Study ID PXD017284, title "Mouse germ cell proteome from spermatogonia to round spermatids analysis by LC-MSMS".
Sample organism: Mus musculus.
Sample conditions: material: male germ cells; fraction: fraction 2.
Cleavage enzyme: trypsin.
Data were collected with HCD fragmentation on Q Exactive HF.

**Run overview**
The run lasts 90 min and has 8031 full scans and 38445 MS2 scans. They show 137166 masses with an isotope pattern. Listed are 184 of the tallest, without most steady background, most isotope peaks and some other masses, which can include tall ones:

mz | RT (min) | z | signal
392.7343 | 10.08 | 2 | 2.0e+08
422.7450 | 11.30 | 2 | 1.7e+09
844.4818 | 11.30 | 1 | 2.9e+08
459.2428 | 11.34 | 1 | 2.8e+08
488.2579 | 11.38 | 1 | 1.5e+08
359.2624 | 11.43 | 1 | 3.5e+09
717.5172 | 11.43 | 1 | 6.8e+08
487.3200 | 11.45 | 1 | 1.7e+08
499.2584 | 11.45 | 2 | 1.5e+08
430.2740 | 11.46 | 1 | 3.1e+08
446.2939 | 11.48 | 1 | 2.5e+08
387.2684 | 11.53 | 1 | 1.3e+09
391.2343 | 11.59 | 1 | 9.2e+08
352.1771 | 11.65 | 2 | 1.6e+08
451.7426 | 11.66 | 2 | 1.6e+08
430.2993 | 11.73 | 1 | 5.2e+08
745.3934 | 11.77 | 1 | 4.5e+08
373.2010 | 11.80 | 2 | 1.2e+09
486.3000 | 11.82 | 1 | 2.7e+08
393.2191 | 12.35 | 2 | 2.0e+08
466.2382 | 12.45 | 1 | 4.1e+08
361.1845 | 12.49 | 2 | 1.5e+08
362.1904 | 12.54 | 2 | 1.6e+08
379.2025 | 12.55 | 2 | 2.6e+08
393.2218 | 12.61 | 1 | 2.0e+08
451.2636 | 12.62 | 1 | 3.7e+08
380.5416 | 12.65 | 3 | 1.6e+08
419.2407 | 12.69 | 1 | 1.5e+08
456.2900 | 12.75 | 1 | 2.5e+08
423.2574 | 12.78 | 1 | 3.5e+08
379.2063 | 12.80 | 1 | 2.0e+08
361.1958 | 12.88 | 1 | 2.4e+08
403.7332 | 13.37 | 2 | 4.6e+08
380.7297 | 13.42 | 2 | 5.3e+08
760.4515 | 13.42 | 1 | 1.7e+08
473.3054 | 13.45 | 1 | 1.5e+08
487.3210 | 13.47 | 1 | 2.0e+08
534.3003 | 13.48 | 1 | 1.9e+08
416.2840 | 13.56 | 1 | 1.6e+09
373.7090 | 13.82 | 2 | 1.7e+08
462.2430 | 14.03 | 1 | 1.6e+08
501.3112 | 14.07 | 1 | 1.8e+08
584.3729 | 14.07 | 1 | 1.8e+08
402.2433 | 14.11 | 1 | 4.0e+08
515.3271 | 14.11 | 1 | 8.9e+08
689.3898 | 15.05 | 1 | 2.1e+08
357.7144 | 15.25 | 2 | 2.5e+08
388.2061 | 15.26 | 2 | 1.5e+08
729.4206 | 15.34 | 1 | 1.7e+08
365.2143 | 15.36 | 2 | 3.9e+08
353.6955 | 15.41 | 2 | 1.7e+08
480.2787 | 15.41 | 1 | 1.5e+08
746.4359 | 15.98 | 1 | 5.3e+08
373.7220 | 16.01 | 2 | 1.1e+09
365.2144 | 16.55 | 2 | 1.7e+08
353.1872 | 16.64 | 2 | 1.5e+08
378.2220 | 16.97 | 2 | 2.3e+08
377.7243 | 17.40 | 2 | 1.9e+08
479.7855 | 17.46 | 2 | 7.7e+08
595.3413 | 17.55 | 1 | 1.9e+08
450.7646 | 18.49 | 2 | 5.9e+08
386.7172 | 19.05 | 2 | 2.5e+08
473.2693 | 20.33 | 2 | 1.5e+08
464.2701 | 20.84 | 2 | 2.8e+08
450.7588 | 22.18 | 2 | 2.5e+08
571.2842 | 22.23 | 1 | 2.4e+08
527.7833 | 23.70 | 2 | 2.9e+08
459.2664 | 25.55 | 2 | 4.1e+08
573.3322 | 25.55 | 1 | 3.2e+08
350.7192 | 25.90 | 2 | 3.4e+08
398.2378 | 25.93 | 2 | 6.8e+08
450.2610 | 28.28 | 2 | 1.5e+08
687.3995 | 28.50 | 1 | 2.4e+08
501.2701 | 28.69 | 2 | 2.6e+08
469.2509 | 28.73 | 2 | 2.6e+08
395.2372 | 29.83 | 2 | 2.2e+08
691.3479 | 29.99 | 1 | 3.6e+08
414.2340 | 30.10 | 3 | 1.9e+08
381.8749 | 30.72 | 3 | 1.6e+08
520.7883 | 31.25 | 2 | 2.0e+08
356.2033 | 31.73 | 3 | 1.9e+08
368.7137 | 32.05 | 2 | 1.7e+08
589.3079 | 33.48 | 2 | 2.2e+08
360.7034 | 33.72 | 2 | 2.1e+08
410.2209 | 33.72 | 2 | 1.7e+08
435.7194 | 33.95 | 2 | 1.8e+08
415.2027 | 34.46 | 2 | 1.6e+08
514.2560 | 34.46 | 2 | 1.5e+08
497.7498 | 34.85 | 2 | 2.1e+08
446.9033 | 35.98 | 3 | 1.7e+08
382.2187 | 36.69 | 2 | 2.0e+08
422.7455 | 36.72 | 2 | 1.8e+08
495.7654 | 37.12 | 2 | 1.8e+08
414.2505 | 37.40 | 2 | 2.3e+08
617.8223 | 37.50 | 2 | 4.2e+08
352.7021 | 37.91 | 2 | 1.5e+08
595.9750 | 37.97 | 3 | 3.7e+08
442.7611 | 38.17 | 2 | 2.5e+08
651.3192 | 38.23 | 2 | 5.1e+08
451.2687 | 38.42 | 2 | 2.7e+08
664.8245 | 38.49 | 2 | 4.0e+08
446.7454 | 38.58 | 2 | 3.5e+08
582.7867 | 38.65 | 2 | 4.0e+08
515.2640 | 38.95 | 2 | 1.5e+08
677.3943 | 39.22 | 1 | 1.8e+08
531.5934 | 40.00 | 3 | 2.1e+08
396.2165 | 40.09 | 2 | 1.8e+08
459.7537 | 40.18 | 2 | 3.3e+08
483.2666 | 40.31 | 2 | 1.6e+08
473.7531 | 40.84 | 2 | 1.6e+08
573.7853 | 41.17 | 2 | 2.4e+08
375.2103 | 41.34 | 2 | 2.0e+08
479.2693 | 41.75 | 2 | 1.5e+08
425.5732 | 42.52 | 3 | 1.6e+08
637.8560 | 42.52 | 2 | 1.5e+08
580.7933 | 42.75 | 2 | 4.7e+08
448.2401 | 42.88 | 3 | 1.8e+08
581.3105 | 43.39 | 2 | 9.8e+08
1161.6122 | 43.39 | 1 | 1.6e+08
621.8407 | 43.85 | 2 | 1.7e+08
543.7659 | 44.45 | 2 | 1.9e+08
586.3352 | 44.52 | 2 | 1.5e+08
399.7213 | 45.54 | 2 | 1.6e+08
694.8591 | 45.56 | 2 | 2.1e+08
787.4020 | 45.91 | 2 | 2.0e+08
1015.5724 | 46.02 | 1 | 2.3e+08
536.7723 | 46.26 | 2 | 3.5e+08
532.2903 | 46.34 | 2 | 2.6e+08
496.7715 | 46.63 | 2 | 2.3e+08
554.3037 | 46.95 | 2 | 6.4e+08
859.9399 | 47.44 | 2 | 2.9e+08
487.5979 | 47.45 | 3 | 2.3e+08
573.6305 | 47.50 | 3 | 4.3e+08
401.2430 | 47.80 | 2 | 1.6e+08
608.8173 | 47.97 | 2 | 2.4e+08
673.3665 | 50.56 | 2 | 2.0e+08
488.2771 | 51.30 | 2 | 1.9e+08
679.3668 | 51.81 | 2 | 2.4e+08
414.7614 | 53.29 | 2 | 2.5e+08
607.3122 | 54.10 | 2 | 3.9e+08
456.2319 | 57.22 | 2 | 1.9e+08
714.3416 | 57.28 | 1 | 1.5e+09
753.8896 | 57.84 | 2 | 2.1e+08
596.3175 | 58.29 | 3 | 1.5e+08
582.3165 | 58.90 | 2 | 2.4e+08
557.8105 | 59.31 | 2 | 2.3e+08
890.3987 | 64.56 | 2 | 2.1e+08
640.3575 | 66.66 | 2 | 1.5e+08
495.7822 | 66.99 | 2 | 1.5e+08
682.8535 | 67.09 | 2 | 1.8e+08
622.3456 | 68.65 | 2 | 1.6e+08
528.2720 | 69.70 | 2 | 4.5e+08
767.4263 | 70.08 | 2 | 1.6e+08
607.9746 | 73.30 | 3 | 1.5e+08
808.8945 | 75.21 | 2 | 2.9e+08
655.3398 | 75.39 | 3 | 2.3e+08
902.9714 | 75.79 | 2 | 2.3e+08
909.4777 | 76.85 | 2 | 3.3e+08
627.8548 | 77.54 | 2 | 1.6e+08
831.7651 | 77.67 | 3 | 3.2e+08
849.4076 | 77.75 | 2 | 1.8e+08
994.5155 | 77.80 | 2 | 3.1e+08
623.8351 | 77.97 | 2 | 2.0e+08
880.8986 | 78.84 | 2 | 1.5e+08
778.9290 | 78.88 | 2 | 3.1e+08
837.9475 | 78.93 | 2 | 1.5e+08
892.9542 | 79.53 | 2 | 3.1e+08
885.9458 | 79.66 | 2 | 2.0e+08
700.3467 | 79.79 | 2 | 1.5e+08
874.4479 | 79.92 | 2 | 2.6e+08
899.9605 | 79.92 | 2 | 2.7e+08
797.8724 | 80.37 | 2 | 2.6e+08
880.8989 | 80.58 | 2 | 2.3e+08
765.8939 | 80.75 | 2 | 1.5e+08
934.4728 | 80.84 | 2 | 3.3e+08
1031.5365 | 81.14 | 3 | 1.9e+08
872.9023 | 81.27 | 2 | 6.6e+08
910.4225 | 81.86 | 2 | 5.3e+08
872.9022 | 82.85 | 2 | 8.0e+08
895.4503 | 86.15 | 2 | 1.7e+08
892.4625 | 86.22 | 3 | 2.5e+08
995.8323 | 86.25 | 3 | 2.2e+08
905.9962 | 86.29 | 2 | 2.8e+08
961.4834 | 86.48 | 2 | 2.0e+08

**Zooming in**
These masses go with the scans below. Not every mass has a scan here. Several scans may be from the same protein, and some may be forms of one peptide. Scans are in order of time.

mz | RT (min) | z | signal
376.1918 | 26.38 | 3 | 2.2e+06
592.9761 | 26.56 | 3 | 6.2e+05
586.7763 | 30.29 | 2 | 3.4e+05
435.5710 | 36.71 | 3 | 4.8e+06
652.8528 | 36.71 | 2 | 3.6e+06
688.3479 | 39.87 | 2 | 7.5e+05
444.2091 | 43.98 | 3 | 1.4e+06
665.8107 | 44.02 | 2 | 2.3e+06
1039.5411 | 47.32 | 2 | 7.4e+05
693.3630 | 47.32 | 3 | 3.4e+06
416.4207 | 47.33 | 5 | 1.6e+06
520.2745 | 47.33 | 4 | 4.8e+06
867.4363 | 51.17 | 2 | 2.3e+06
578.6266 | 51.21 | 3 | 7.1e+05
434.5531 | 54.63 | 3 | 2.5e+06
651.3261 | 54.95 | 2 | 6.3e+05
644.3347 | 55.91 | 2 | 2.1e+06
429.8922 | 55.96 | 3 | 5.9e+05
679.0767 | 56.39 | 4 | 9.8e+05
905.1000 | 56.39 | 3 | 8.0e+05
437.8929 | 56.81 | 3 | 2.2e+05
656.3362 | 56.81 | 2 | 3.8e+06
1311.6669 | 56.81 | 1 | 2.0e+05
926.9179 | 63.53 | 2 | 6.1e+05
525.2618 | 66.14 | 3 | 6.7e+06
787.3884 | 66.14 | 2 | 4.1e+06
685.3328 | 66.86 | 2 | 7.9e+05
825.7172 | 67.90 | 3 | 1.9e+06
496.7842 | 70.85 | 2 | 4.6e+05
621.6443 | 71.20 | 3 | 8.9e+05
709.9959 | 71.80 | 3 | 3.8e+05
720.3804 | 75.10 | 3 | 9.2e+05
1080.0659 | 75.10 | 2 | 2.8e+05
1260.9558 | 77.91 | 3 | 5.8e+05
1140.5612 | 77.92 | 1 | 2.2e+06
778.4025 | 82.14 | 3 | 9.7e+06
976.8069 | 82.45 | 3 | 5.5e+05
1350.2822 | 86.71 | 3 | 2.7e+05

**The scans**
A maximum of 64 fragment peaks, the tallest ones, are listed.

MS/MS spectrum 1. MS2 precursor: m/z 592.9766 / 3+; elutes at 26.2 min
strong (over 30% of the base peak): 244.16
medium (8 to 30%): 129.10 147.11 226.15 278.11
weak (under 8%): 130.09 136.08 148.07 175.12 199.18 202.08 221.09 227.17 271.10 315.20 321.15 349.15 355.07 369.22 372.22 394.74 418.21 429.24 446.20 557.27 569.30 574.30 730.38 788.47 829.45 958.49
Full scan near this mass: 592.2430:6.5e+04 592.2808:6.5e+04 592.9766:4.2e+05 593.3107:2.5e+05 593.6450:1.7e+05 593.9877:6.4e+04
Peptide matches:
- NSSLTQTGEAPPPKPPR [very likely, 90%]
From: Intraflagellar transport protein 43 homolog (Ift43, Q9DA69)
Marked peaks: 175.12 -> y1, 202.08 -> b2, 271.10 -> b3-H2O, 369.22 -> y3, 394.74 -> y7²⁺, 788.47 -> y7

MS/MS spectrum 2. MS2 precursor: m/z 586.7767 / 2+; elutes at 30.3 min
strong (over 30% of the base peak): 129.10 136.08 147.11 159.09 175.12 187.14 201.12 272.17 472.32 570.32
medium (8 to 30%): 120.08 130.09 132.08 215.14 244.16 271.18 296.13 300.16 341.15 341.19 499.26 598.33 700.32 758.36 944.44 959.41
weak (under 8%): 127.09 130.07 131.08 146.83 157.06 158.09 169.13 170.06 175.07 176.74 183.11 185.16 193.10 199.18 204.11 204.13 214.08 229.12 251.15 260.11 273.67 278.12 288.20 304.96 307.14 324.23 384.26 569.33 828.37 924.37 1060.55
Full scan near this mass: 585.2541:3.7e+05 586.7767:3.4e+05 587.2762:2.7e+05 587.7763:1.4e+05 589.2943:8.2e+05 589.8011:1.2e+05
Peptide matches:
- EVWC[Carbamidomethyl]VGTHGK [near certain, 99%]
From: E3 ubiquitin-protein ligase TRIM41 (Trim41, Q5NCC3)
Marked peaks: 129.10 -> y1-H2O, 130.09 -> y1-NH3, 147.11 -> y1, 159.09 -> imm. W, 201.12 -> a2, 204.13 -> y2, 229.12 -> b2, 296.13 -> int GTH, 341.19 -> y3, 499.26 -> y5, 598.33 -> y6, 758.36 -> y7, 944.44 -> y8

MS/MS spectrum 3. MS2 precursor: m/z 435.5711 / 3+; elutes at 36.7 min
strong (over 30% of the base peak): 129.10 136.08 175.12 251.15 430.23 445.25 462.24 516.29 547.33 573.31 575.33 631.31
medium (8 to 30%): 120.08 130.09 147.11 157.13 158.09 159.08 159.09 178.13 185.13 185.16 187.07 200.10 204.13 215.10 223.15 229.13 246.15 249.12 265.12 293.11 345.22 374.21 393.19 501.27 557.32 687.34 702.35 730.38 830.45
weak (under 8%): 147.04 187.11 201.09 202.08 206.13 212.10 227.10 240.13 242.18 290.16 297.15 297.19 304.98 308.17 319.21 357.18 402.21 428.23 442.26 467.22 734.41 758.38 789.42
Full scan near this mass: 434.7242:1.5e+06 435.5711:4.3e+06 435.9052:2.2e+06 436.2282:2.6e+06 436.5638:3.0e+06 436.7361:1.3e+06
Peptide matches:
- HLGPGLVDAAQAR [near certain, 99%]
From: Amine oxidase [copper-containing] 3 (Aoc3, O70423) (or a close relative)
Marked peaks: 158.09 -> y1-NH3, 159.08 -> int DA-CO, 175.12 -> y1, 187.07 -> int DA, 187.11 -> int VD-CO, 200.10 -> int AQ, 212.10 -> int GPG, 215.10 -> int VD, 223.15 -> a2, 229.13 -> y2-NH3, 246.15 -> y2, 251.15 -> b2, 290.16 -> b3-H2O, 308.17 -> b3, 357.18 -> y3-NH3, 374.21 -> y3, 428.23 -> y4-NH3, 445.25 -> y4, 462.24 -> b5, 516.29 -> y5, 547.33 -> a6, 557.32 -> b6-H2O, 575.33 -> b6, 631.31 -> y6, 730.38 -> y7, 789.42 -> b8

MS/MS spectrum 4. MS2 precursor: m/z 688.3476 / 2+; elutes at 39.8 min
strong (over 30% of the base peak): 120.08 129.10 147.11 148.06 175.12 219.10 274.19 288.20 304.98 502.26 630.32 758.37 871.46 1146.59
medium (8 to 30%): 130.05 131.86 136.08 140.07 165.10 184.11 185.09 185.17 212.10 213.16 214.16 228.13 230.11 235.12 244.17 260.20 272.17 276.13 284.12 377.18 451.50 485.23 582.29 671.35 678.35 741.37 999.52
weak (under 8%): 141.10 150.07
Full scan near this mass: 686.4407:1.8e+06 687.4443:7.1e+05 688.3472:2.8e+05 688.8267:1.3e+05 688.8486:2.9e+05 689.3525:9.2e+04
Peptide matches:
- QTFQLQQPTER [near certain, 99%]
From: DNA helicase MCM9 (Mcm9, Q2KHI9)
Marked peaks: 120.08 -> imm. F, 175.12 -> y1, 212.10 -> b2-H2O, 230.11 -> b2, 276.13 -> int FQ, 377.18 -> b3, 485.23 -> y4-NH3, 502.26 -> y4, 630.32 -> y5, 758.37 -> y6, 871.46 -> y7, 999.52 -> y8, 1146.59 -> y9

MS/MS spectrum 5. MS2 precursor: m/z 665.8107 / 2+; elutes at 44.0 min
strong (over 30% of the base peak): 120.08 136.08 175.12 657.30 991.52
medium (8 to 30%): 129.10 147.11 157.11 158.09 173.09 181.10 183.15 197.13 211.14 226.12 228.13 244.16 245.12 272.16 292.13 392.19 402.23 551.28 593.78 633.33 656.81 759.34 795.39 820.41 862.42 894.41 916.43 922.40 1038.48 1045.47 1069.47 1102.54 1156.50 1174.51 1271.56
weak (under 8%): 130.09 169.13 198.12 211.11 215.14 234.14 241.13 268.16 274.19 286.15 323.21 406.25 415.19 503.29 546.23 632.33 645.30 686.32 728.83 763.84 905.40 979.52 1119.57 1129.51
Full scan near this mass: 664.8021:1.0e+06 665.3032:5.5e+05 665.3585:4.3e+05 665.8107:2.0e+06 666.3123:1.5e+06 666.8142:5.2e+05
Peptide matches:
- REEMVNYFSR [near certain, 99%]
From: N-alpha-acetyltransferase 35, NatC auxiliary subunit (Naa35, Q6PHQ8)
Marked peaks: 120.08 -> imm. F, 136.08 -> imm. Y, 157.11 -> y1-H2O, 158.09 -> y1-NH3, 175.12 -> y1, 245.12 -> y2-NH3, 286.15 -> b2, 392.19 -> y3-NH3, 415.19 -> b3, 546.23 -> b4, 645.30 -> b5, 656.81 -> parent-H2O²⁺, 657.30 -> parent-NH3²⁺, 686.32 -> y5, 759.34 -> b6, 894.41 -> a7, 916.43 -> y7, 922.40 -> b7, 1045.47 -> y8, 1069.47 -> b8, 1156.50 -> b9, 1174.51 -> y9

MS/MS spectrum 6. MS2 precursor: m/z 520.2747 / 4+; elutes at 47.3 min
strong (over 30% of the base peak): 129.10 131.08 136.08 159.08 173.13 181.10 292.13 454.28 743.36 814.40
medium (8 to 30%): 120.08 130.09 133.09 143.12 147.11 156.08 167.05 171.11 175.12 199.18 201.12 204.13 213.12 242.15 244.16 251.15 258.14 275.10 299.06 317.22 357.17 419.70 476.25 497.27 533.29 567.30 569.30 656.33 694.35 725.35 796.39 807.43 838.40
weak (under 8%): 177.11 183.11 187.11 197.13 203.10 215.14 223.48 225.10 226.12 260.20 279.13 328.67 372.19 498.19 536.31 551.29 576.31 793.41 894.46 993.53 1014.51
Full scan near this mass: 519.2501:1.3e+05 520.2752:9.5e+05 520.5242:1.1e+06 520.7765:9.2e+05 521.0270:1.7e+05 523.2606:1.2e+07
Peptide matches:
- SAVADKHELLSLASSN[Deamidated]HLGK [near certain, 99%]
From: Eukaryotic translation initiation factor 3 subunit H (Eif3h, Q91WK2)
Marked peaks: 129.10 -> y1-H2O, 130.09 -> y1-NH3, 131.08 -> a2, 143.12 -> int AV-CO, 147.11 -> y1, 159.08 -> b2, 171.11 -> int AV, 173.13 -> int LS-CO, 183.11 -> int LS-H2O, 187.11 -> y2-NH3, 201.12 -> int LS, 204.13 -> y2, 242.15 -> int AVA, 251.15 -> int HL, 258.14 -> b3, 317.22 -> y3, 328.67 -> y6²⁺, 357.17 -> int AVAD, 372.19 -> y7²⁺, 419.70 -> b8²⁺, 454.28 -> y4, 476.25 -> b9²⁺, 567.30 -> b11-H2O²⁺, 569.30 -> y5, 576.31 -> b11²⁺, 656.33 -> y6, 725.35 -> y7-H2O, 743.36 -> y7, 796.39 -> y8-H2O, 814.40 -> y8, 838.40 -> b8, 1014.51 -> y10

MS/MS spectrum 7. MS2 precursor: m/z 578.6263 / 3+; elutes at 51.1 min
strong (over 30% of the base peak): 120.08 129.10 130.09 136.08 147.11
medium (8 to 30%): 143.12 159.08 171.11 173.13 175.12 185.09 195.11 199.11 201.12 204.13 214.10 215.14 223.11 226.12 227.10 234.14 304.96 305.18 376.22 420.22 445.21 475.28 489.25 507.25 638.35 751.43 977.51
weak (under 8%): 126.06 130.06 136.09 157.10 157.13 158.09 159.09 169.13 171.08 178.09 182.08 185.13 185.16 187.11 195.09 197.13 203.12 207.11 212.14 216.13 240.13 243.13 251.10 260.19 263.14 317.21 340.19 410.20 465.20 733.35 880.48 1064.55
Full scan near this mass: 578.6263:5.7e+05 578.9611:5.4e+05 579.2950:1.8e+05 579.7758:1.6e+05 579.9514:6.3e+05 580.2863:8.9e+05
Peptide matches:
- YSPPPQSPELYVAASK [near certain, 99%]
From: N-alpha-acetyltransferase 35, NatC auxiliary subunit (Naa35, Q6PHQ8)
Marked peaks: 129.10 -> y1-H2O, 130.09 -> y1-NH3, 136.08 -> imm. Y, 147.11 -> y1, 216.13 -> y2-H2O, 223.11 -> a2, 234.14 -> y2, 251.10 -> b2, 305.18 -> y3, 340.19 -> int PEL, 376.22 -> y4, 410.20 -> int PPQS, 420.22 -> int PPPQ, 445.21 -> b4, 475.28 -> y5, 507.25 -> int PPPQS, 638.35 -> y6, 751.43 -> y7, 880.48 -> y8, 977.51 -> y9, 1064.55 -> y10

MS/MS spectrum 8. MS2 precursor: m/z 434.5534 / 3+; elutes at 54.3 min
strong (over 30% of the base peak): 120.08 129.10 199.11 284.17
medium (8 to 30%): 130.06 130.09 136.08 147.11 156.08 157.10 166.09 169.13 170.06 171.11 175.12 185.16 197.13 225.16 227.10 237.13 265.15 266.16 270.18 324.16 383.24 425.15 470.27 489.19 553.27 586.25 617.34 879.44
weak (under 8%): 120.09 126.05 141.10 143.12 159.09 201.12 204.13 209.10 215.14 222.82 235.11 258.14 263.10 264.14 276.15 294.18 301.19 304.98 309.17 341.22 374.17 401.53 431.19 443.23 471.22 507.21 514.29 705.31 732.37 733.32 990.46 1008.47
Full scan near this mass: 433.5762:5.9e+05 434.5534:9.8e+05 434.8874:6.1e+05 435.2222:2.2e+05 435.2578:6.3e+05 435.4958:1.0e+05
Peptide matches:
- VPPEFDFSVHK [near certain, 99%]
From: N-alpha-acetyltransferase 35, NatC auxiliary subunit (Naa35, Q6PHQ8)
Marked peaks: 120.08 -> imm. F, 129.10 -> y1-H2O, 130.09 -> y1-NH3, 147.11 -> y1, 169.13 -> a2, 197.13 -> b2, 266.16 -> y2-H2O, 284.17 -> y2, 294.18 -> b3, 309.17 -> y5²⁺, 374.17 -> int PEF, 383.24 -> y3, 401.53 -> y10³⁺, 470.27 -> y4, 471.22 -> int PPEF, 553.27 -> y9²⁺, 586.25 -> int PPEFD, 617.34 -> y5, 732.37 -> y6, 879.44 -> y7, 990.46 -> y8-H2O, 1008.47 -> y8

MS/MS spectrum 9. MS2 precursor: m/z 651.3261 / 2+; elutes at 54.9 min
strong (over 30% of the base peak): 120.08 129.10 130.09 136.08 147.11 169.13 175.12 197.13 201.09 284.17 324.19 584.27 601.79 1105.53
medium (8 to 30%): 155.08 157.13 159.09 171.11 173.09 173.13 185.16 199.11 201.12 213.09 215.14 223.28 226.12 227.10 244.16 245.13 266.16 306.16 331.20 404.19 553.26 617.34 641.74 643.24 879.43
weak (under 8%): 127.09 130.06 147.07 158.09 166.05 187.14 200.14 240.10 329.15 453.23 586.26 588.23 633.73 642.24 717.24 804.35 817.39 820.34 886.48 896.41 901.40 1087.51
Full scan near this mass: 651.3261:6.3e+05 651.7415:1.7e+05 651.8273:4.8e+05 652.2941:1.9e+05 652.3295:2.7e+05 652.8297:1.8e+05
Same neutral mass as scan 8, in a different charge state. The peaks in common include scan 8's b2, y1, y2, y5, y7 and y9²⁺.
Peptide matches:
- VPPEFDFSVHK [near certain, 99%]
From: N-alpha-acetyltransferase 35, NatC auxiliary subunit (Naa35, Q6PHQ8)
Marked peaks: 120.08 -> imm. F, 129.10 -> y1-H2O, 130.09 -> y1-NH3, 147.11 -> y1, 169.13 -> a2, 197.13 -> b2, 199.11 -> int PE-CO, 227.10 -> int PE, 266.16 -> y2-H2O, 284.17 -> y2, 553.26 -> y9²⁺, 601.79 -> y10²⁺, 617.34 -> y5, 879.43 -> y7, 901.40 -> b8-H2O, 1087.51 -> y9-H2O, 1105.53 -> y9

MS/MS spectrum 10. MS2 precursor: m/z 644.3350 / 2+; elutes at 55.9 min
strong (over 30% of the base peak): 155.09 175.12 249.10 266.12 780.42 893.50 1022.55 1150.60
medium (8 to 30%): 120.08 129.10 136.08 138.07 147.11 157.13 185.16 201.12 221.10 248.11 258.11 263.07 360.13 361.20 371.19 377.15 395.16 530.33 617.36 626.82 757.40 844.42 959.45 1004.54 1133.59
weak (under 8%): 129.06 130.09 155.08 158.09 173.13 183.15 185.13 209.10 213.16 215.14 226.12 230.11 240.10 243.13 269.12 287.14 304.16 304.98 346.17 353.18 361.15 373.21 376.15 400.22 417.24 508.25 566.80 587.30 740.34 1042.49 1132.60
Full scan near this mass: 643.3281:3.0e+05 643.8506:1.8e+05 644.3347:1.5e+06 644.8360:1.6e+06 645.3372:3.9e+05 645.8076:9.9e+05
Peptide matches:
- HQELYSLLER [near certain, 99%]
From: a variant or close relative of MAU2 chromatid cohesion factor homolog (Mau2, Q9D2X5)
Marked peaks: 136.08 -> imm. Y, 158.09 -> y1-NH3, 173.13 -> int SL-CO, 175.12 -> y1, 201.12 -> int SL, 215.14 -> int EL-CO, 230.11 -> int QE-CO, 240.10 -> int QE-H2O, 243.13 -> int EL, 248.11 -> b2-H2O, 249.10 -> b2-NH3, 258.11 -> int QE, 266.12 -> b2, 287.14 -> y2-NH3, 353.18 -> int QEL-H2O, 371.19 -> int QEL, 377.15 -> b3-H2O, 395.16 -> b3, 400.22 -> y3-NH3, 417.24 -> y3, 508.25 -> b4, 530.33 -> y4, 566.80 -> y9-H2O²⁺, 617.36 -> y5, 740.34 -> b6-H2O, 780.42 -> y6, 893.50 -> y7, 1004.54 -> y8-H2O, 1022.55 -> y8, 1132.60 -> y9-H2O, 1150.60 -> y9

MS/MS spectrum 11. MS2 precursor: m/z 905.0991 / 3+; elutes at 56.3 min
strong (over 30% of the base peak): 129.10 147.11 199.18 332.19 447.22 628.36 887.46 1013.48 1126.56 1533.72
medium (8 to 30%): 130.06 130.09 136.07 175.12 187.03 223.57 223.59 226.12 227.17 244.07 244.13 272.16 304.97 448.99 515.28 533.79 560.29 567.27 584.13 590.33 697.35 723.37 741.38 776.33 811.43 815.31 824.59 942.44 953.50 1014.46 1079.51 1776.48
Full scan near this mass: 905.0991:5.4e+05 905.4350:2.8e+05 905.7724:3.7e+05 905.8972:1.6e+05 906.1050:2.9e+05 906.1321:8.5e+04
Peptide matches:
- KDSALIQMADGNQSQLAMNHLN[Deamidated]GQK [near certain, 99%]
From: Polypyrimidine tract-binding protein 2 (Ptbp2, Q91Z31)
Marked peaks: 129.10 -> y1-H2O, 130.09 -> y1-NH3, 147.11 -> y1, 199.18 -> int LI-CO, 226.12 -> b2-H2O, 227.17 -> int LI, 244.13 -> b2, 332.19 -> y3, 447.22 -> y4, 515.28 -> b5, 560.29 -> y5, 628.36 -> b6, 697.35 -> y6, 887.46 -> b8, 942.44 -> y8, 1013.48 -> y9, 1126.56 -> y10

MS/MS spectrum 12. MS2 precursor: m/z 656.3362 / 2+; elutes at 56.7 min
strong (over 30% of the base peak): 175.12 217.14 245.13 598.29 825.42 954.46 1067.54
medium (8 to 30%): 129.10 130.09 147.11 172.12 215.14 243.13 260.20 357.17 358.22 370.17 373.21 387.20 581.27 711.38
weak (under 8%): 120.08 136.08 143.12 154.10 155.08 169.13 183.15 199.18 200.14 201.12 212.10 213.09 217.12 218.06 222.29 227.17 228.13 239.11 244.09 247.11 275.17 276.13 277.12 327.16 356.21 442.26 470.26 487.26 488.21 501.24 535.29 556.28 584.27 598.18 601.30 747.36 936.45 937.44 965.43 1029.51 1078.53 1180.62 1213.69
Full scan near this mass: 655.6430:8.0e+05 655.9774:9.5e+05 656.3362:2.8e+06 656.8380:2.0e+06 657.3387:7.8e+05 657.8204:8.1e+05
Peptide matches:
- MILENIPNPDR [near certain, 99%]
From: N-alpha-acetyltransferase 35, NatC auxiliary subunit (Naa35, Q6PHQ8)
Marked peaks: 175.12 -> y1, 199.18 -> int IL-CO, 200.14 -> int NI-CO, 212.10 -> int PN, 213.09 -> int PD, 215.14 -> int LE-CO, 217.14 -> a2, 227.17 -> int IL, 228.13 -> int NI, 243.13 -> int LE, 244.09 -> int EN, 245.13 -> b2, 356.21 -> int ILE, 357.17 -> int LEN, 358.22 -> b3, 370.17 -> y3-NH3, 387.20 -> y3, 470.26 -> int ILEN, 487.26 -> b4, 501.24 -> y4, 581.27 -> y5-NH3, 584.27 -> b5-NH3, 598.29 -> y5, 601.30 -> b5, 711.38 -> y6, 825.42 -> y7, 936.45 -> y8-H2O, 937.44 -> y8-NH3, 954.46 -> y8, 1067.54 -> y9, 1180.62 -> y10

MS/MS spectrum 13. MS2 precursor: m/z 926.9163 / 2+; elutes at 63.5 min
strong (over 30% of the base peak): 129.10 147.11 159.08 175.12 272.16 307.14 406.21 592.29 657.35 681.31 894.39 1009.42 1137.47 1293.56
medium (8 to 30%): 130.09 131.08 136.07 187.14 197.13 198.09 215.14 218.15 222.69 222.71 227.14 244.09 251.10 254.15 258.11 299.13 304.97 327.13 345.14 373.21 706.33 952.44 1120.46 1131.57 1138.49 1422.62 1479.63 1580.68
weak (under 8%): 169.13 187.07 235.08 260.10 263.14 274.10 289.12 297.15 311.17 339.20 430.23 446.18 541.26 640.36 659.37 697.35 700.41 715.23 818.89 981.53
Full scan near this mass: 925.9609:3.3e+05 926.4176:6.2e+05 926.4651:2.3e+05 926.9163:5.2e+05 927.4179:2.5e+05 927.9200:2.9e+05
Peptide matches: no confident match

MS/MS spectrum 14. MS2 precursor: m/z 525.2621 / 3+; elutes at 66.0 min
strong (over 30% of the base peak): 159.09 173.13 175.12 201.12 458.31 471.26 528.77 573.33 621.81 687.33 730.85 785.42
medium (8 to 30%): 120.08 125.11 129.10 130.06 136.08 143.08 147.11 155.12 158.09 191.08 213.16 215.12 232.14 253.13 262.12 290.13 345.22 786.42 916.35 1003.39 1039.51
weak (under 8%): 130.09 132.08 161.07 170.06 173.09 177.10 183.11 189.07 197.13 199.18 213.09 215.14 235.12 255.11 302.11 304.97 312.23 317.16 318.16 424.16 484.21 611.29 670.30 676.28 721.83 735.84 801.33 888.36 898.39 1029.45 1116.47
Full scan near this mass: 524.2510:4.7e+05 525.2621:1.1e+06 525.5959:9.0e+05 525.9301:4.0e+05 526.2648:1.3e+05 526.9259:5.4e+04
Peptide matches:
- LSMWDRPDDLIGR [near certain, 99%]
From: Transcription elongation regulator 1 (Tcerg1, Q8CGF7)
Marked peaks: 158.09 -> y1-NH3, 159.09 -> imm. W, 173.13 -> a2, 175.12 -> y1, 183.11 -> b2-H2O, 201.12 -> b2, 213.09 -> int PD, 215.12 -> y2-NH3, 232.14 -> y2, 302.11 -> int WD, 345.22 -> y3, 458.31 -> y4, 471.26 -> y8²⁺, 484.21 -> int DRPD, 528.77 -> y9²⁺, 573.33 -> y5, 621.81 -> y10²⁺, 687.33 -> y11²⁺, 730.85 -> y12²⁺, 1039.51 -> y9-NH3, 1116.47 -> b9

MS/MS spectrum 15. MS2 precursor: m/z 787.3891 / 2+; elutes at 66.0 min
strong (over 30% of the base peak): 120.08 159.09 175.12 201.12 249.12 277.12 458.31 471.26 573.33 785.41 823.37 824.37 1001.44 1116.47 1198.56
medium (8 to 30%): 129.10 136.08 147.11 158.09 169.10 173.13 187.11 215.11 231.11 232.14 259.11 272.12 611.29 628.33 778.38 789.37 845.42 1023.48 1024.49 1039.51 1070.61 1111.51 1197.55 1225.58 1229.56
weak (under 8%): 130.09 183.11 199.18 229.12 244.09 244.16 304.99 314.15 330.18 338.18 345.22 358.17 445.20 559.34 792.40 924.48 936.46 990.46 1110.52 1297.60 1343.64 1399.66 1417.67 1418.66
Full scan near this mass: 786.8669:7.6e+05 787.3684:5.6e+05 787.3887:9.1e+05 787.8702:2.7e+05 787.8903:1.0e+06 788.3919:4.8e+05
The same neutral mass as scan 14, in a different charge state and at about the same time. The peaks in common include that scan's b2, b9, y1, y2, y3, y4, y5 and y8²⁺.
Peptide matches:
- LSMWDRPDDLIGR [near certain, 99%]
From: Transcription elongation regulator 1 (Tcerg1, Q8CGF7)
Marked peaks: 158.09 -> y1-NH3, 159.09 -> imm. W, 173.13 -> a2, 175.12 -> y1, 183.11 -> b2-H2O, 201.12 -> b2, 215.11 -> y2-NH3, 229.12 -> int DL, 232.14 -> y2, 314.15 -> b3-H2O, 345.22 -> y3, 458.31 -> y4, 471.26 -> y8²⁺, 573.33 -> y5, 778.38 -> parent-H2O²⁺, 785.41 -> y7, 789.37 -> b6, 924.48 -> y8-NH3, 1001.44 -> b8, 1039.51 -> y9-NH3, 1116.47 -> b9, 1225.58 -> y10-NH3, 1229.56 -> b10, 1399.66 -> b12

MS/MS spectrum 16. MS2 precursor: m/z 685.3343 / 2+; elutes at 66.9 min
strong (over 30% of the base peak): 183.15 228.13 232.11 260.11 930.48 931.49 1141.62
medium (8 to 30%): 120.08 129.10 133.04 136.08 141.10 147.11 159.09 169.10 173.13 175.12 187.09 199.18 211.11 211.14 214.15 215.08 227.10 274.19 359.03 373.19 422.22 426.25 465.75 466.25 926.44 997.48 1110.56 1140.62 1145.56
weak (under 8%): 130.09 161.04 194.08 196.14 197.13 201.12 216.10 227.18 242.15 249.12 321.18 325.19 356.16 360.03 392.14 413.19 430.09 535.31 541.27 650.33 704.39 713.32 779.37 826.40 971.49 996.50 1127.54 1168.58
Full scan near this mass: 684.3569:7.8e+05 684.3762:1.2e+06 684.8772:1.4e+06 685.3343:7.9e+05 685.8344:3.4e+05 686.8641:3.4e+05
Peptide matches:
- C[Carbamidomethyl]VLAFEDLTSSK [near certain, 99%]
From: mRNA export factor GLE1 (Gle1, Q8R322)
Marked peaks: 120.08 -> imm. F, 129.10 -> y1-H2O, 130.09 -> y1-NH3, 133.04 -> a1, 147.11 -> y1, 232.11 -> a2, 260.11 -> b2, 321.18 -> y3, 373.19 -> b3, 392.14 -> int FED, 422.22 -> y4, 535.31 -> y5, 650.33 -> y6, 779.37 -> y7, 926.44 -> y8, 997.48 -> y9, 1110.56 -> y10
Likely also present: VQPIPELSELSR [z=2] - 175.12 -> y1, 228.13 -> b2, 325.19 -> b3, 704.39 -> y6, 930.48 -> y8, 1140.62 -> y10

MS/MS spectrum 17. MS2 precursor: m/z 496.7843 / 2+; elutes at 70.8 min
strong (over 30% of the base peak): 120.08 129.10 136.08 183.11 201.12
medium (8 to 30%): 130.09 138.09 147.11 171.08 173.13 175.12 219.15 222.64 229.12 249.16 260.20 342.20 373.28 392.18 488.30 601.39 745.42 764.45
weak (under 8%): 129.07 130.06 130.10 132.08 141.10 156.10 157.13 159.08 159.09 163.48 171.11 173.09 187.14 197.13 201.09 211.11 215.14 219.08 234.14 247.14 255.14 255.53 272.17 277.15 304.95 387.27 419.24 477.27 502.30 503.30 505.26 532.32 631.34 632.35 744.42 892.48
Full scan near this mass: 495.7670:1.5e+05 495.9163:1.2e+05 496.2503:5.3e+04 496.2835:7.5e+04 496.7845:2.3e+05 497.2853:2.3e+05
Peptide matches:
- EVYLDLLK [near certain, 99%]
From: TOM1-like protein 1 (Tom1l1, Q923U0)
Marked peaks: 129.10 -> y1-H2O, 130.09 -> y1-NH3, 136.08 -> imm. Y, 147.11 -> y1, 201.12 -> a2, 211.11 -> b2-H2O, 229.12 -> b2, 249.16 -> int YL-CO, 260.20 -> y2, 277.15 -> int YL, 342.20 -> int LDL, 373.28 -> y3, 392.18 -> b3, 477.27 -> a4, 488.30 -> y4, 505.26 -> b4, 601.39 -> y5, 764.45 -> y6

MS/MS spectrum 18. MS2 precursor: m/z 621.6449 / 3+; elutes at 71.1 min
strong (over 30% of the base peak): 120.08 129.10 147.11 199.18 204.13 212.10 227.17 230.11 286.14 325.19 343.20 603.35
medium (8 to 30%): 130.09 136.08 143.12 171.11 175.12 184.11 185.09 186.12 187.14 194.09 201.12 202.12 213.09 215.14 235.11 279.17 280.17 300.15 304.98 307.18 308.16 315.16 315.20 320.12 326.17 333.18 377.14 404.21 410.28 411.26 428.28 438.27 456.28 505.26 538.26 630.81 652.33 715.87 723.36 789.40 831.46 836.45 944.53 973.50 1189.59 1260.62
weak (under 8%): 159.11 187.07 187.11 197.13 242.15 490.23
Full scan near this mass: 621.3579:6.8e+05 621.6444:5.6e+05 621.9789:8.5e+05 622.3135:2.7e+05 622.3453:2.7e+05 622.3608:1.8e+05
Peptide matches:
- IGDFGLATDHLAFTAEGK [near certain, 99%]
From: eIF-2-alpha kinase GCN2 (Eif2ak4, Q9QZ05)
Marked peaks: 120.08 -> imm. F, 129.10 -> y1-H2O, 130.09 -> y1-NH3, 143.12 -> a2, 147.11 -> y1, 171.11 -> b2, 186.12 -> y2-H2O, 187.11 -> y2-NH3, 204.13 -> y2, 242.15 -> int GLA, 286.14 -> b3, 315.16 -> y3-H2O, 320.12 -> int GDF, 333.18 -> y3, 343.20 -> int GLAT, 377.14 -> int GDFG, 404.21 -> y4, 490.23 -> b5, 505.26 -> y5, 630.81 -> y12²⁺, 652.33 -> y6, 715.87 -> y14²⁺, 723.36 -> y7, 789.40 -> y15²⁺, 836.45 -> y8, 973.50 -> y9, 1189.59 -> y11, 1260.62 -> y12

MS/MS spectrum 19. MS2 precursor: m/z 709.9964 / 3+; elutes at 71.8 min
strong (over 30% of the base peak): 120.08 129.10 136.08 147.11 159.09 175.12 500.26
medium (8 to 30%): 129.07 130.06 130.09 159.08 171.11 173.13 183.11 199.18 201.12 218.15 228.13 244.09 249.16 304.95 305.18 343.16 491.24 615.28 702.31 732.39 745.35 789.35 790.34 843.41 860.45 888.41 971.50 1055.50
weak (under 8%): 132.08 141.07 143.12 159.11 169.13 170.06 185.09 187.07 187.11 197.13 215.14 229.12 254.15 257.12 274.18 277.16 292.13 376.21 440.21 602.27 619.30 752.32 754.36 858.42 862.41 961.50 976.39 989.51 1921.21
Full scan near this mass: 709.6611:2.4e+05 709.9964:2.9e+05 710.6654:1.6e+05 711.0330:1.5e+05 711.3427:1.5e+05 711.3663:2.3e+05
Peptide matches:
- VQDSTMQWYQQLQDASAK picked at isotope +1 [near certain, 99%]
From: mRNA export factor GLE1 (Gle1, Q8R322)
Marked peaks: 129.10 -> y1-H2O, 130.09 -> y1-NH3, 136.08 -> imm. Y, 147.11 -> y1, 159.09 -> imm. W, 201.12 -> y2-NH3, 218.15 -> y2, 228.13 -> b2, 305.18 -> y3, 343.16 -> b3, 376.21 -> y4, 491.24 -> y5, 602.27 -> y6-NH3, 619.30 -> y6, 732.39 -> y7, 790.34 -> b7, 843.41 -> y8-NH3, 860.45 -> y8, 971.50 -> y9-NH3

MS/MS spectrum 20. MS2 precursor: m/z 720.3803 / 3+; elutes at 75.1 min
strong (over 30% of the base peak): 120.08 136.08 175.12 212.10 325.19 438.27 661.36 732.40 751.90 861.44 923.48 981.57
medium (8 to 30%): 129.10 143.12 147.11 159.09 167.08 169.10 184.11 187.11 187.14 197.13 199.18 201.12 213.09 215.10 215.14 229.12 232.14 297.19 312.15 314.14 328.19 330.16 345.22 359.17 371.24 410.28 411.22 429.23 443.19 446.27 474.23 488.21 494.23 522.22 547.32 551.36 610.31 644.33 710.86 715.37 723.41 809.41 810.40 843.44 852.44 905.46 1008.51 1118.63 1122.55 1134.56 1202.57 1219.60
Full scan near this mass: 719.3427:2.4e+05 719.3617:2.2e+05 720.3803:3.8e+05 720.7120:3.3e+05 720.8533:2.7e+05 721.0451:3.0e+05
Peptide matches:
- VDLTLDPDTAHPALLLSPDR [very likely, 90%]
From: E3 ubiquitin-protein ligase TRIM41 (Trim41, Q5NCC3)
Marked peaks: 175.12 -> y1, 187.11 -> a2, 215.10 -> b2, 312.15 -> int DLT-H2O, 328.19 -> b3, 330.16 -> int DLT, 411.22 -> b4-H2O, 429.23 -> b4, 474.23 -> y4, 751.90 -> y14²⁺, 809.41 -> y15²⁺, 981.57 -> y9, 1118.63 -> y10

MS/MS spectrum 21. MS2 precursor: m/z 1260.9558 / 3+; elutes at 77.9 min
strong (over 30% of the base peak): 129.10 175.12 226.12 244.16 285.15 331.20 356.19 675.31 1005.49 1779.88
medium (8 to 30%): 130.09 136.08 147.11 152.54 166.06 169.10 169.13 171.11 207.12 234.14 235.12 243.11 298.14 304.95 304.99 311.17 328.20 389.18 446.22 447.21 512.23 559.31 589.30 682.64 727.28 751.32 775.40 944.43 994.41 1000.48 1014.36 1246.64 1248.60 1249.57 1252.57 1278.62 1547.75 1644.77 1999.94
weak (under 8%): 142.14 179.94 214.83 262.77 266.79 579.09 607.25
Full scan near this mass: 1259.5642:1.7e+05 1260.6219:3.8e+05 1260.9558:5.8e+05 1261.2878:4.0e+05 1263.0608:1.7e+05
Peptide matches:
- LGNAPAEVDEEGKDINPHIPQYISSVPWYIDPSK picked at isotope +2 [very likely, 90%]
From: Pre-mRNA-splicing factor SLU7 (Slu7, Q8BHJ9)
Marked peaks: 129.10 -> y1-H2O, 130.09 -> y1-NH3, 136.08 -> imm. Y, 147.11 -> y1, 169.10 -> int AP, 171.11 -> b2, 207.12 -> int PH-CO, 226.12 -> int PQ, 234.14 -> y2, 235.12 -> int PH, 243.11 -> int GNA, 285.15 -> b3, 298.14 -> int PAE, 328.20 -> a4, 331.20 -> y3, 356.19 -> b4, 389.18 -> int PQY, 446.22 -> y4, 512.23 -> int PAEVD, 559.31 -> y5, 589.30 -> int PQYIS, 675.31 -> int PWYID, 1000.48 -> b19²⁺, 1005.49 -> y8, 1278.62 -> y11, 1779.88 -> y15, 1999.94 -> b19

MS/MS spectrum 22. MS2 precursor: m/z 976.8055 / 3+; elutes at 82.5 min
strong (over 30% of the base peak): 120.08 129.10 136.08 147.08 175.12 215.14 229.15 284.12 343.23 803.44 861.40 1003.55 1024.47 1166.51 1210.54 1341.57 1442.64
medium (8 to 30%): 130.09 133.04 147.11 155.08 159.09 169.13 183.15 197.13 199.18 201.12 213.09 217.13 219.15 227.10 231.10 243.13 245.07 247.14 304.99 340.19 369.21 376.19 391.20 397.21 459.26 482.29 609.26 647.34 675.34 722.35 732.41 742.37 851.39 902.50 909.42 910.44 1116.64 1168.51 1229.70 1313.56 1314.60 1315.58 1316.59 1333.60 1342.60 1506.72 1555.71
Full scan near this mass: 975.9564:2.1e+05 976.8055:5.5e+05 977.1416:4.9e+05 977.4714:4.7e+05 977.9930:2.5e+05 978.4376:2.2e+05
Peptide matches:
- KDMSFLESDC[Carbamidomethyl]DEQLLITVAFNQPVK picked at isotope +1 [very likely, 90%]
From: Thioredoxin-like protein 1 (Txnl1, Q8CDN6)
Marked peaks: 120.08 -> imm. F, 129.10 -> y1-H2O, 130.09 -> y1-NH3, 133.04 -> imm. C(cam), 147.11 -> y1, 227.10 -> b2-NH3, 229.15 -> y2-NH3, 343.23 -> y3, 609.26 -> b5, 722.35 -> b6, 732.41 -> y6, 803.44 -> y7, 851.39 -> b7, 902.50 -> y8, 1003.55 -> y9, 1116.64 -> y10, 1229.70 -> y11

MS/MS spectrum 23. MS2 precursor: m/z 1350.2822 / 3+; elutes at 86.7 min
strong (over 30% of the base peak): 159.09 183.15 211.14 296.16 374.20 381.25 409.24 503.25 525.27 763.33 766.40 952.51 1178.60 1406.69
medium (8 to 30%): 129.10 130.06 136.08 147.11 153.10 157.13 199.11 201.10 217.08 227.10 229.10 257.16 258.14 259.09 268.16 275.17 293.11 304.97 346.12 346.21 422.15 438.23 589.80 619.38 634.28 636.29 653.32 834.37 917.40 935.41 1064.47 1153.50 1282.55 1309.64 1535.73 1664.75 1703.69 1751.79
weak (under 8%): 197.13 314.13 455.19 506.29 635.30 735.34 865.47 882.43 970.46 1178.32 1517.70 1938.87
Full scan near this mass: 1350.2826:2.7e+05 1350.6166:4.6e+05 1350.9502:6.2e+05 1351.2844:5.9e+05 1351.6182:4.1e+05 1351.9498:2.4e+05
Peptide matches:
- [Gln->pyro-Glu]-QLAIPLYEMEATFAEYEEWSEEPMPESVLQSYQK [near certain, 99%]
From: Spliceosome associated factor 3, U4/U6 recycling protein (Sart3, Q9JLI8)
Marked peaks: 129.10 -> y1-H2O, 136.08 -> imm. Y, 147.11 -> y1, 159.09 -> imm. W, 183.15 -> int IP-CO, 197.13 -> a2, 199.11 -> int EP-CO, 201.10 -> int PM-CO, 211.14 -> int IP, 217.08 -> int SE, 227.10 -> int EP, 229.10 -> int PM, 257.16 -> y2-H2O, 258.14 -> y2-NH3, 259.09 -> int EE, 268.16 -> a3, 275.17 -> y2, 293.11 -> int YE, 296.16 -> b3, 314.13 -> int PES, 346.12 -> int SEE, 374.20 -> int PLY, 381.25 -> a4, 409.24 -> b4, 422.15 -> int EYE, 438.23 -> y3, 503.25 -> int PLYE, 506.29 -> b5, 525.27 -> y4, 589.80 -> y10²⁺, 619.38 -> b6, 636.29 -> y5-NH3, 653.32 -> y5, 763.33 -> int PLYEME, 766.40 -> y6, 865.47 -> y7, 952.51 -> y8, 1178.60 -> y10, 1309.64 -> y11, 1406.69 -> y12, 1517.70 -> y13-H2O, 1535.73 -> y13

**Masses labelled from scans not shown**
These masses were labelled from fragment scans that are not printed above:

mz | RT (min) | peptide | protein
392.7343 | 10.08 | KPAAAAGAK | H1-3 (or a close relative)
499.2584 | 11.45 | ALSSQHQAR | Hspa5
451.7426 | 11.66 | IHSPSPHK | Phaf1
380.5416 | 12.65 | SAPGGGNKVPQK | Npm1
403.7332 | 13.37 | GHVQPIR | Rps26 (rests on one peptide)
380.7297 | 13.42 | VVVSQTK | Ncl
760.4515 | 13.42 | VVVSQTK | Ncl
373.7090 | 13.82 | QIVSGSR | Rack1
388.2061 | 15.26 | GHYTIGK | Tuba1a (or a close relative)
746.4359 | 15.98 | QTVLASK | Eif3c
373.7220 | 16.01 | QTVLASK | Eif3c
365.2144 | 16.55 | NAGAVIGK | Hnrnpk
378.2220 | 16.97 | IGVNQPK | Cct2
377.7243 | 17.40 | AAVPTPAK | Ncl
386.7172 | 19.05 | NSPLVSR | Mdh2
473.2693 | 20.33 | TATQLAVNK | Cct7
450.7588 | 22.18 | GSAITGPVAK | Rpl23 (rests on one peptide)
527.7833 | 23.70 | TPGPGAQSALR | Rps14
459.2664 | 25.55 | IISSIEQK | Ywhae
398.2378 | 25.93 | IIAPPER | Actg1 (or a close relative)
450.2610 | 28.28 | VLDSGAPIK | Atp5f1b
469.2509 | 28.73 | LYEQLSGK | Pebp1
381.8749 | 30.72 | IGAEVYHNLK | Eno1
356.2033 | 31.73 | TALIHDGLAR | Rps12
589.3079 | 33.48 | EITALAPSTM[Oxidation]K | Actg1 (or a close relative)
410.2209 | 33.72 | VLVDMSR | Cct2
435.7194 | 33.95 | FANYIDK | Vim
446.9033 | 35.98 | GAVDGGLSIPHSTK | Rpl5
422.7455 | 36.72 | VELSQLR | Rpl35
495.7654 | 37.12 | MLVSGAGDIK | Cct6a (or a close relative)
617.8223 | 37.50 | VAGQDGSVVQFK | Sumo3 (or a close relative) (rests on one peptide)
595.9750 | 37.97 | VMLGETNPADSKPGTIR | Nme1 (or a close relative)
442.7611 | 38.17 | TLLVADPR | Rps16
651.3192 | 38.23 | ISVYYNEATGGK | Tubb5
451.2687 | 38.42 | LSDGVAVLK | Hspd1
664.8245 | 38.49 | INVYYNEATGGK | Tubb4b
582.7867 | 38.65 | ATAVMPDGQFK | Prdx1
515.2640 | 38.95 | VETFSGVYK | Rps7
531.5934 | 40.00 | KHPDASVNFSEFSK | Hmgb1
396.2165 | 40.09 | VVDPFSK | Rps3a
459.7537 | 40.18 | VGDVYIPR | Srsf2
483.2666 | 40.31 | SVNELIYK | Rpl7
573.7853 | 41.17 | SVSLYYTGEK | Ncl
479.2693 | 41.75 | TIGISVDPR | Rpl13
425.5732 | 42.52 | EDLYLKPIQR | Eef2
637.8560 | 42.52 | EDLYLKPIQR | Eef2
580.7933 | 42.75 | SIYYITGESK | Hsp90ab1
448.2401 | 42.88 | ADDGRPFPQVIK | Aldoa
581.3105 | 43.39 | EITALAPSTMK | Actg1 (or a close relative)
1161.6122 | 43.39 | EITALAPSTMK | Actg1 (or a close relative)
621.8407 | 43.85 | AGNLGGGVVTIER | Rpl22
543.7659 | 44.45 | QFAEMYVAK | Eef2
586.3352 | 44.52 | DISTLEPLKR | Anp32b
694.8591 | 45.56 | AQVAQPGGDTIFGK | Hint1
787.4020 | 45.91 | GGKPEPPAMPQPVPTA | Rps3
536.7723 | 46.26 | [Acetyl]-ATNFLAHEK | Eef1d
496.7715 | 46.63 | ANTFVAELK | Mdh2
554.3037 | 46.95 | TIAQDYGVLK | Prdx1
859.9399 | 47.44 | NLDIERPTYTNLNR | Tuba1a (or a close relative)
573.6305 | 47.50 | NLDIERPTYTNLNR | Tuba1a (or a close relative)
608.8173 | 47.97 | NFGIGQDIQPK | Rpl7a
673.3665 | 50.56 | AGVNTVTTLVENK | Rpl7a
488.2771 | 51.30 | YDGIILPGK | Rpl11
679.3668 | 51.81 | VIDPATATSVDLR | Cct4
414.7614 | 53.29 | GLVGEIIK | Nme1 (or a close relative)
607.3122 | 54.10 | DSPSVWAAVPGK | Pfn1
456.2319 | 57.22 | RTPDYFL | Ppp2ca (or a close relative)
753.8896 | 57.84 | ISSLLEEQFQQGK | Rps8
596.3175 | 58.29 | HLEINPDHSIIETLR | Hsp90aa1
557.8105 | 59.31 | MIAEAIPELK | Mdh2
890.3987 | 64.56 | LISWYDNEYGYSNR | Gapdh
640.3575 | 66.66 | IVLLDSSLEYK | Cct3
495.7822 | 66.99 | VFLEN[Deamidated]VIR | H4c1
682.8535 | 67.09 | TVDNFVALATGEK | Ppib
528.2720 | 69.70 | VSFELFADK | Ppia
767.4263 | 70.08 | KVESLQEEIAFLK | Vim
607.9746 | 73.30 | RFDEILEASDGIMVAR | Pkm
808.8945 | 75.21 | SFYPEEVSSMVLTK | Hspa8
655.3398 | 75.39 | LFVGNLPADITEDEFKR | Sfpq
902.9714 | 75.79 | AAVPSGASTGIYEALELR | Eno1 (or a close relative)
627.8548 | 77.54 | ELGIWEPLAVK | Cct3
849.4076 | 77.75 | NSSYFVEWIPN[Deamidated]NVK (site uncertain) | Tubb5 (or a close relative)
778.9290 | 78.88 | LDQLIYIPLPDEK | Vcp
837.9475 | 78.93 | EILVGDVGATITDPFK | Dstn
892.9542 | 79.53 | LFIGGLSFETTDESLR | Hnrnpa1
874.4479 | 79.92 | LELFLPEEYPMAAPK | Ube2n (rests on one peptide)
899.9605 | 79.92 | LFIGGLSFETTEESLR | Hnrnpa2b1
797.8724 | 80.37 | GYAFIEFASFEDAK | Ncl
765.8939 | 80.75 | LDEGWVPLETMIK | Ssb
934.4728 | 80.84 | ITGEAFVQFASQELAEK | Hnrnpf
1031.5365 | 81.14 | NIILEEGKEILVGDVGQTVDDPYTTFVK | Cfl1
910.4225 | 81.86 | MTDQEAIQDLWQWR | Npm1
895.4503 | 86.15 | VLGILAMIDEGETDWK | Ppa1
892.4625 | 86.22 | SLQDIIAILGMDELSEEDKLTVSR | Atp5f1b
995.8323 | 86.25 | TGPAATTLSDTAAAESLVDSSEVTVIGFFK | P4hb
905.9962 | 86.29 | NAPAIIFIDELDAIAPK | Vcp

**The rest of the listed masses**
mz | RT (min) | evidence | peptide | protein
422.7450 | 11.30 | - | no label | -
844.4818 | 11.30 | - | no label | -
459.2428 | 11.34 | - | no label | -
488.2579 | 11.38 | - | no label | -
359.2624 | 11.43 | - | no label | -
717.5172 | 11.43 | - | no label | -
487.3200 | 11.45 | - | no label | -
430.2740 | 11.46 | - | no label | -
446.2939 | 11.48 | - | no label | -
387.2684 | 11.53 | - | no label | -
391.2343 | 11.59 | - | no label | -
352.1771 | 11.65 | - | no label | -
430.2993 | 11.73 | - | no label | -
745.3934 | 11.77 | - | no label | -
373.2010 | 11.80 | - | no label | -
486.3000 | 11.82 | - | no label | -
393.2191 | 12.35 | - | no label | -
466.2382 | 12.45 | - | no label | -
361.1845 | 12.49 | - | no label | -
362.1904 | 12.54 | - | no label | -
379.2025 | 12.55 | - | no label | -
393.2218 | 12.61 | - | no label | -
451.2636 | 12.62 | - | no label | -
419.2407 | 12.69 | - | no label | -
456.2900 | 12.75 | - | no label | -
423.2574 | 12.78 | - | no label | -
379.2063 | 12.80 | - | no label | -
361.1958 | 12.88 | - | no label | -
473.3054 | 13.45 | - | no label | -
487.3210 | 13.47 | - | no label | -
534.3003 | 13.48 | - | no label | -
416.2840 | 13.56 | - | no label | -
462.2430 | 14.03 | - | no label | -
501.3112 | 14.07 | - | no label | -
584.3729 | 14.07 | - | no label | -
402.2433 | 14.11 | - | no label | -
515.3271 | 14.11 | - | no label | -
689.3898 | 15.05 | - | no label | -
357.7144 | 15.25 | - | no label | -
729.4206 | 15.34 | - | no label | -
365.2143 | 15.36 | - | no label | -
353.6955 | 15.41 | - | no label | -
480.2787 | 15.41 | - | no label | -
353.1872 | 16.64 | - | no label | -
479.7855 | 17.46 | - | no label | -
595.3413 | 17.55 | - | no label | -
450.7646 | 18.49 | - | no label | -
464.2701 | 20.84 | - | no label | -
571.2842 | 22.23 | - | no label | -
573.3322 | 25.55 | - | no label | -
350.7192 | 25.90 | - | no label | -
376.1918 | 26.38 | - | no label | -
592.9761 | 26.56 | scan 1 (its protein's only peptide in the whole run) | NSSLTQTGEAPPPKPPR | Ift43 (rests on one peptide)
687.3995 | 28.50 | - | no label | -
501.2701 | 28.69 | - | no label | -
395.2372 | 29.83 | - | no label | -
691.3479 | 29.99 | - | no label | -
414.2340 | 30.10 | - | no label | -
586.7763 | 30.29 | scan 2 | EVWC[Carbamidomethyl]VGTHGK | Trim41
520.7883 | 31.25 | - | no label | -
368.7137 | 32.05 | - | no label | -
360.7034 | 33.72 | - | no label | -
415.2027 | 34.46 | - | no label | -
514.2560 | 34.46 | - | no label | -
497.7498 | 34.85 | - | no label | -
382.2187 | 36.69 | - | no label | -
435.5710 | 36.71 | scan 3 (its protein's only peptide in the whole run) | HLGPGLVDAAQAR | Aoc3 (or a close relative) (rests on one peptide)
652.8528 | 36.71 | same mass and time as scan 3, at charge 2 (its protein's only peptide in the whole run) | HLGPGLVDAAQAR | Aoc3 (or a close relative) (rests on one peptide)
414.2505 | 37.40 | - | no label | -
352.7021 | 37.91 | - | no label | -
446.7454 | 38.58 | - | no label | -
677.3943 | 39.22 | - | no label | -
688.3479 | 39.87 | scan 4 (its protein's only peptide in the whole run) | QTFQLQQPTER | Mcm9 (rests on one peptide)
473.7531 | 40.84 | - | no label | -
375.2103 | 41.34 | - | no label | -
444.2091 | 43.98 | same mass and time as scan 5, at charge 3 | REEMVNYFSR | Naa35
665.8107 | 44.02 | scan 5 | REEMVNYFSR | Naa35
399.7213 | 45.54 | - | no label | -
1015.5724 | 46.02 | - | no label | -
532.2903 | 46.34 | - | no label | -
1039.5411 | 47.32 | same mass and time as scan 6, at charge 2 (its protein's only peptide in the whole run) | SAVADKHELLSLASSN[Deamidated]HLGK | Eif3h (rests on one peptide)
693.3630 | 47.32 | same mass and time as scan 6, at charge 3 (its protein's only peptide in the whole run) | SAVADKHELLSLASSN[Deamidated]HLGK | Eif3h (rests on one peptide)
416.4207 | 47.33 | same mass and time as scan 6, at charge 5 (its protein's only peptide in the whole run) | SAVADKHELLSLASSN[Deamidated]HLGK | Eif3h (rests on one peptide)
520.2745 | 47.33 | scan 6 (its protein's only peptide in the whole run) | SAVADKHELLSLASSN[Deamidated]HLGK | Eif3h (rests on one peptide)
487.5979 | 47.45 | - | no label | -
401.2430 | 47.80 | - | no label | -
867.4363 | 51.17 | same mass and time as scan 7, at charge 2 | YSPPPQSPELYVAASK | Naa35
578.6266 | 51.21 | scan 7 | YSPPPQSPELYVAASK | Naa35
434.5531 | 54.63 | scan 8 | VPPEFDFSVHK | Naa35
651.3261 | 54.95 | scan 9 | VPPEFDFSVHK | Naa35
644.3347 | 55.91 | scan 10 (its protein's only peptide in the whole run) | HQELYSLLER | a variant or close relative of Mau2 (rests on one peptide)
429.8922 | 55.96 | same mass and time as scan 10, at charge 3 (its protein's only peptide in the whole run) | HQELYSLLER | a variant or close relative of Mau2 (rests on one peptide)
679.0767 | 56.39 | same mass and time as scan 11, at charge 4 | KDSALIQMADGNQSQLAMNHLN[Deamidated]GQK | Ptbp2
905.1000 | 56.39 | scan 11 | KDSALIQMADGNQSQLAMNHLN[Deamidated]GQK | Ptbp2
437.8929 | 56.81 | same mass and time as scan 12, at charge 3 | MILENIPNPDR | Naa35
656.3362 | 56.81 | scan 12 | MILENIPNPDR | Naa35
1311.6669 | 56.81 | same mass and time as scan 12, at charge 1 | MILENIPNPDR | Naa35
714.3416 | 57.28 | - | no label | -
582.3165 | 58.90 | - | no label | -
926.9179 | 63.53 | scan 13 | no label | -
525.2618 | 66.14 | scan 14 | LSMWDRPDDLIGR | Tcerg1
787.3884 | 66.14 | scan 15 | LSMWDRPDDLIGR | Tcerg1
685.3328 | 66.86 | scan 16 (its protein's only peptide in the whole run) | C[Carbamidomethyl]VLAFEDLTSSK | Gle1 (rests on one peptide)
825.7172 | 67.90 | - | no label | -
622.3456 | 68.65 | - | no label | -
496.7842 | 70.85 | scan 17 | EVYLDLLK | Tom1l1
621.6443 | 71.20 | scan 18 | IGDFGLATDHLAFTAEGK | Eif2ak4
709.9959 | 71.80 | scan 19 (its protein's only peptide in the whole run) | VQDSTMQWYQQLQDASAK picked at isotope +1 | Gle1 (rests on one peptide)
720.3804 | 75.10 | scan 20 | VDLTLDPDTAHPALLLSPDR | Trim41
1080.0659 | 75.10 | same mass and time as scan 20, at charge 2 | VDLTLDPDTAHPALLLSPDR | Trim41
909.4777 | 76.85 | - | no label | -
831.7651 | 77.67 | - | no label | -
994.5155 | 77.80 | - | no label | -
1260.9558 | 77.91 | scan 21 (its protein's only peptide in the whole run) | LGNAPAEVDEEGKDINPHIPQYISSVPWYIDPSK picked at isotope +2 | Slu7 (rests on one peptide)
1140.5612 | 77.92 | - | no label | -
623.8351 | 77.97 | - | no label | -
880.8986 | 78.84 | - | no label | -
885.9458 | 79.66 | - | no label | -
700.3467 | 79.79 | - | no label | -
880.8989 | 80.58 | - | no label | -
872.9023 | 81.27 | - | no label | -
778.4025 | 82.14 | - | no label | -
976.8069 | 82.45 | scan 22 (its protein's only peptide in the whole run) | KDMSFLESDC[Carbamidomethyl]DEQLLITVAFNQPVK picked at isotope +1 | Txnl1 (rests on one peptide)
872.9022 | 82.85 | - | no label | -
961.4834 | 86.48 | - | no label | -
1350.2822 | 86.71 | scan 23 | [Gln->pyro-Glu]-QLAIPLYEMEATFAEYEEWSEEPMPESVLQSYQK | Sart3

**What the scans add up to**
- Scans 2 and 20: 2 peptides of E3 ubiquitin-protein ligase TRIM41 (Trim41, Q5NCC3). These scans cover residues 431-450 and 548-557 of its 630 residues.
- Scans 5, 7, 8, 9 and 12: 4 peptides of N-alpha-acetyltransferase 35, NatC auxiliary subunit (Naa35, Q6PHQ8). These scans cover residues 322-331, 646-661, 668-678 and 707-717 of its 725 residues.
- Scans 16 and 19: 2 peptides of mRNA export factor GLE1 (Gle1, Q8R322). These scans cover residues 383-412 of its 699 residues.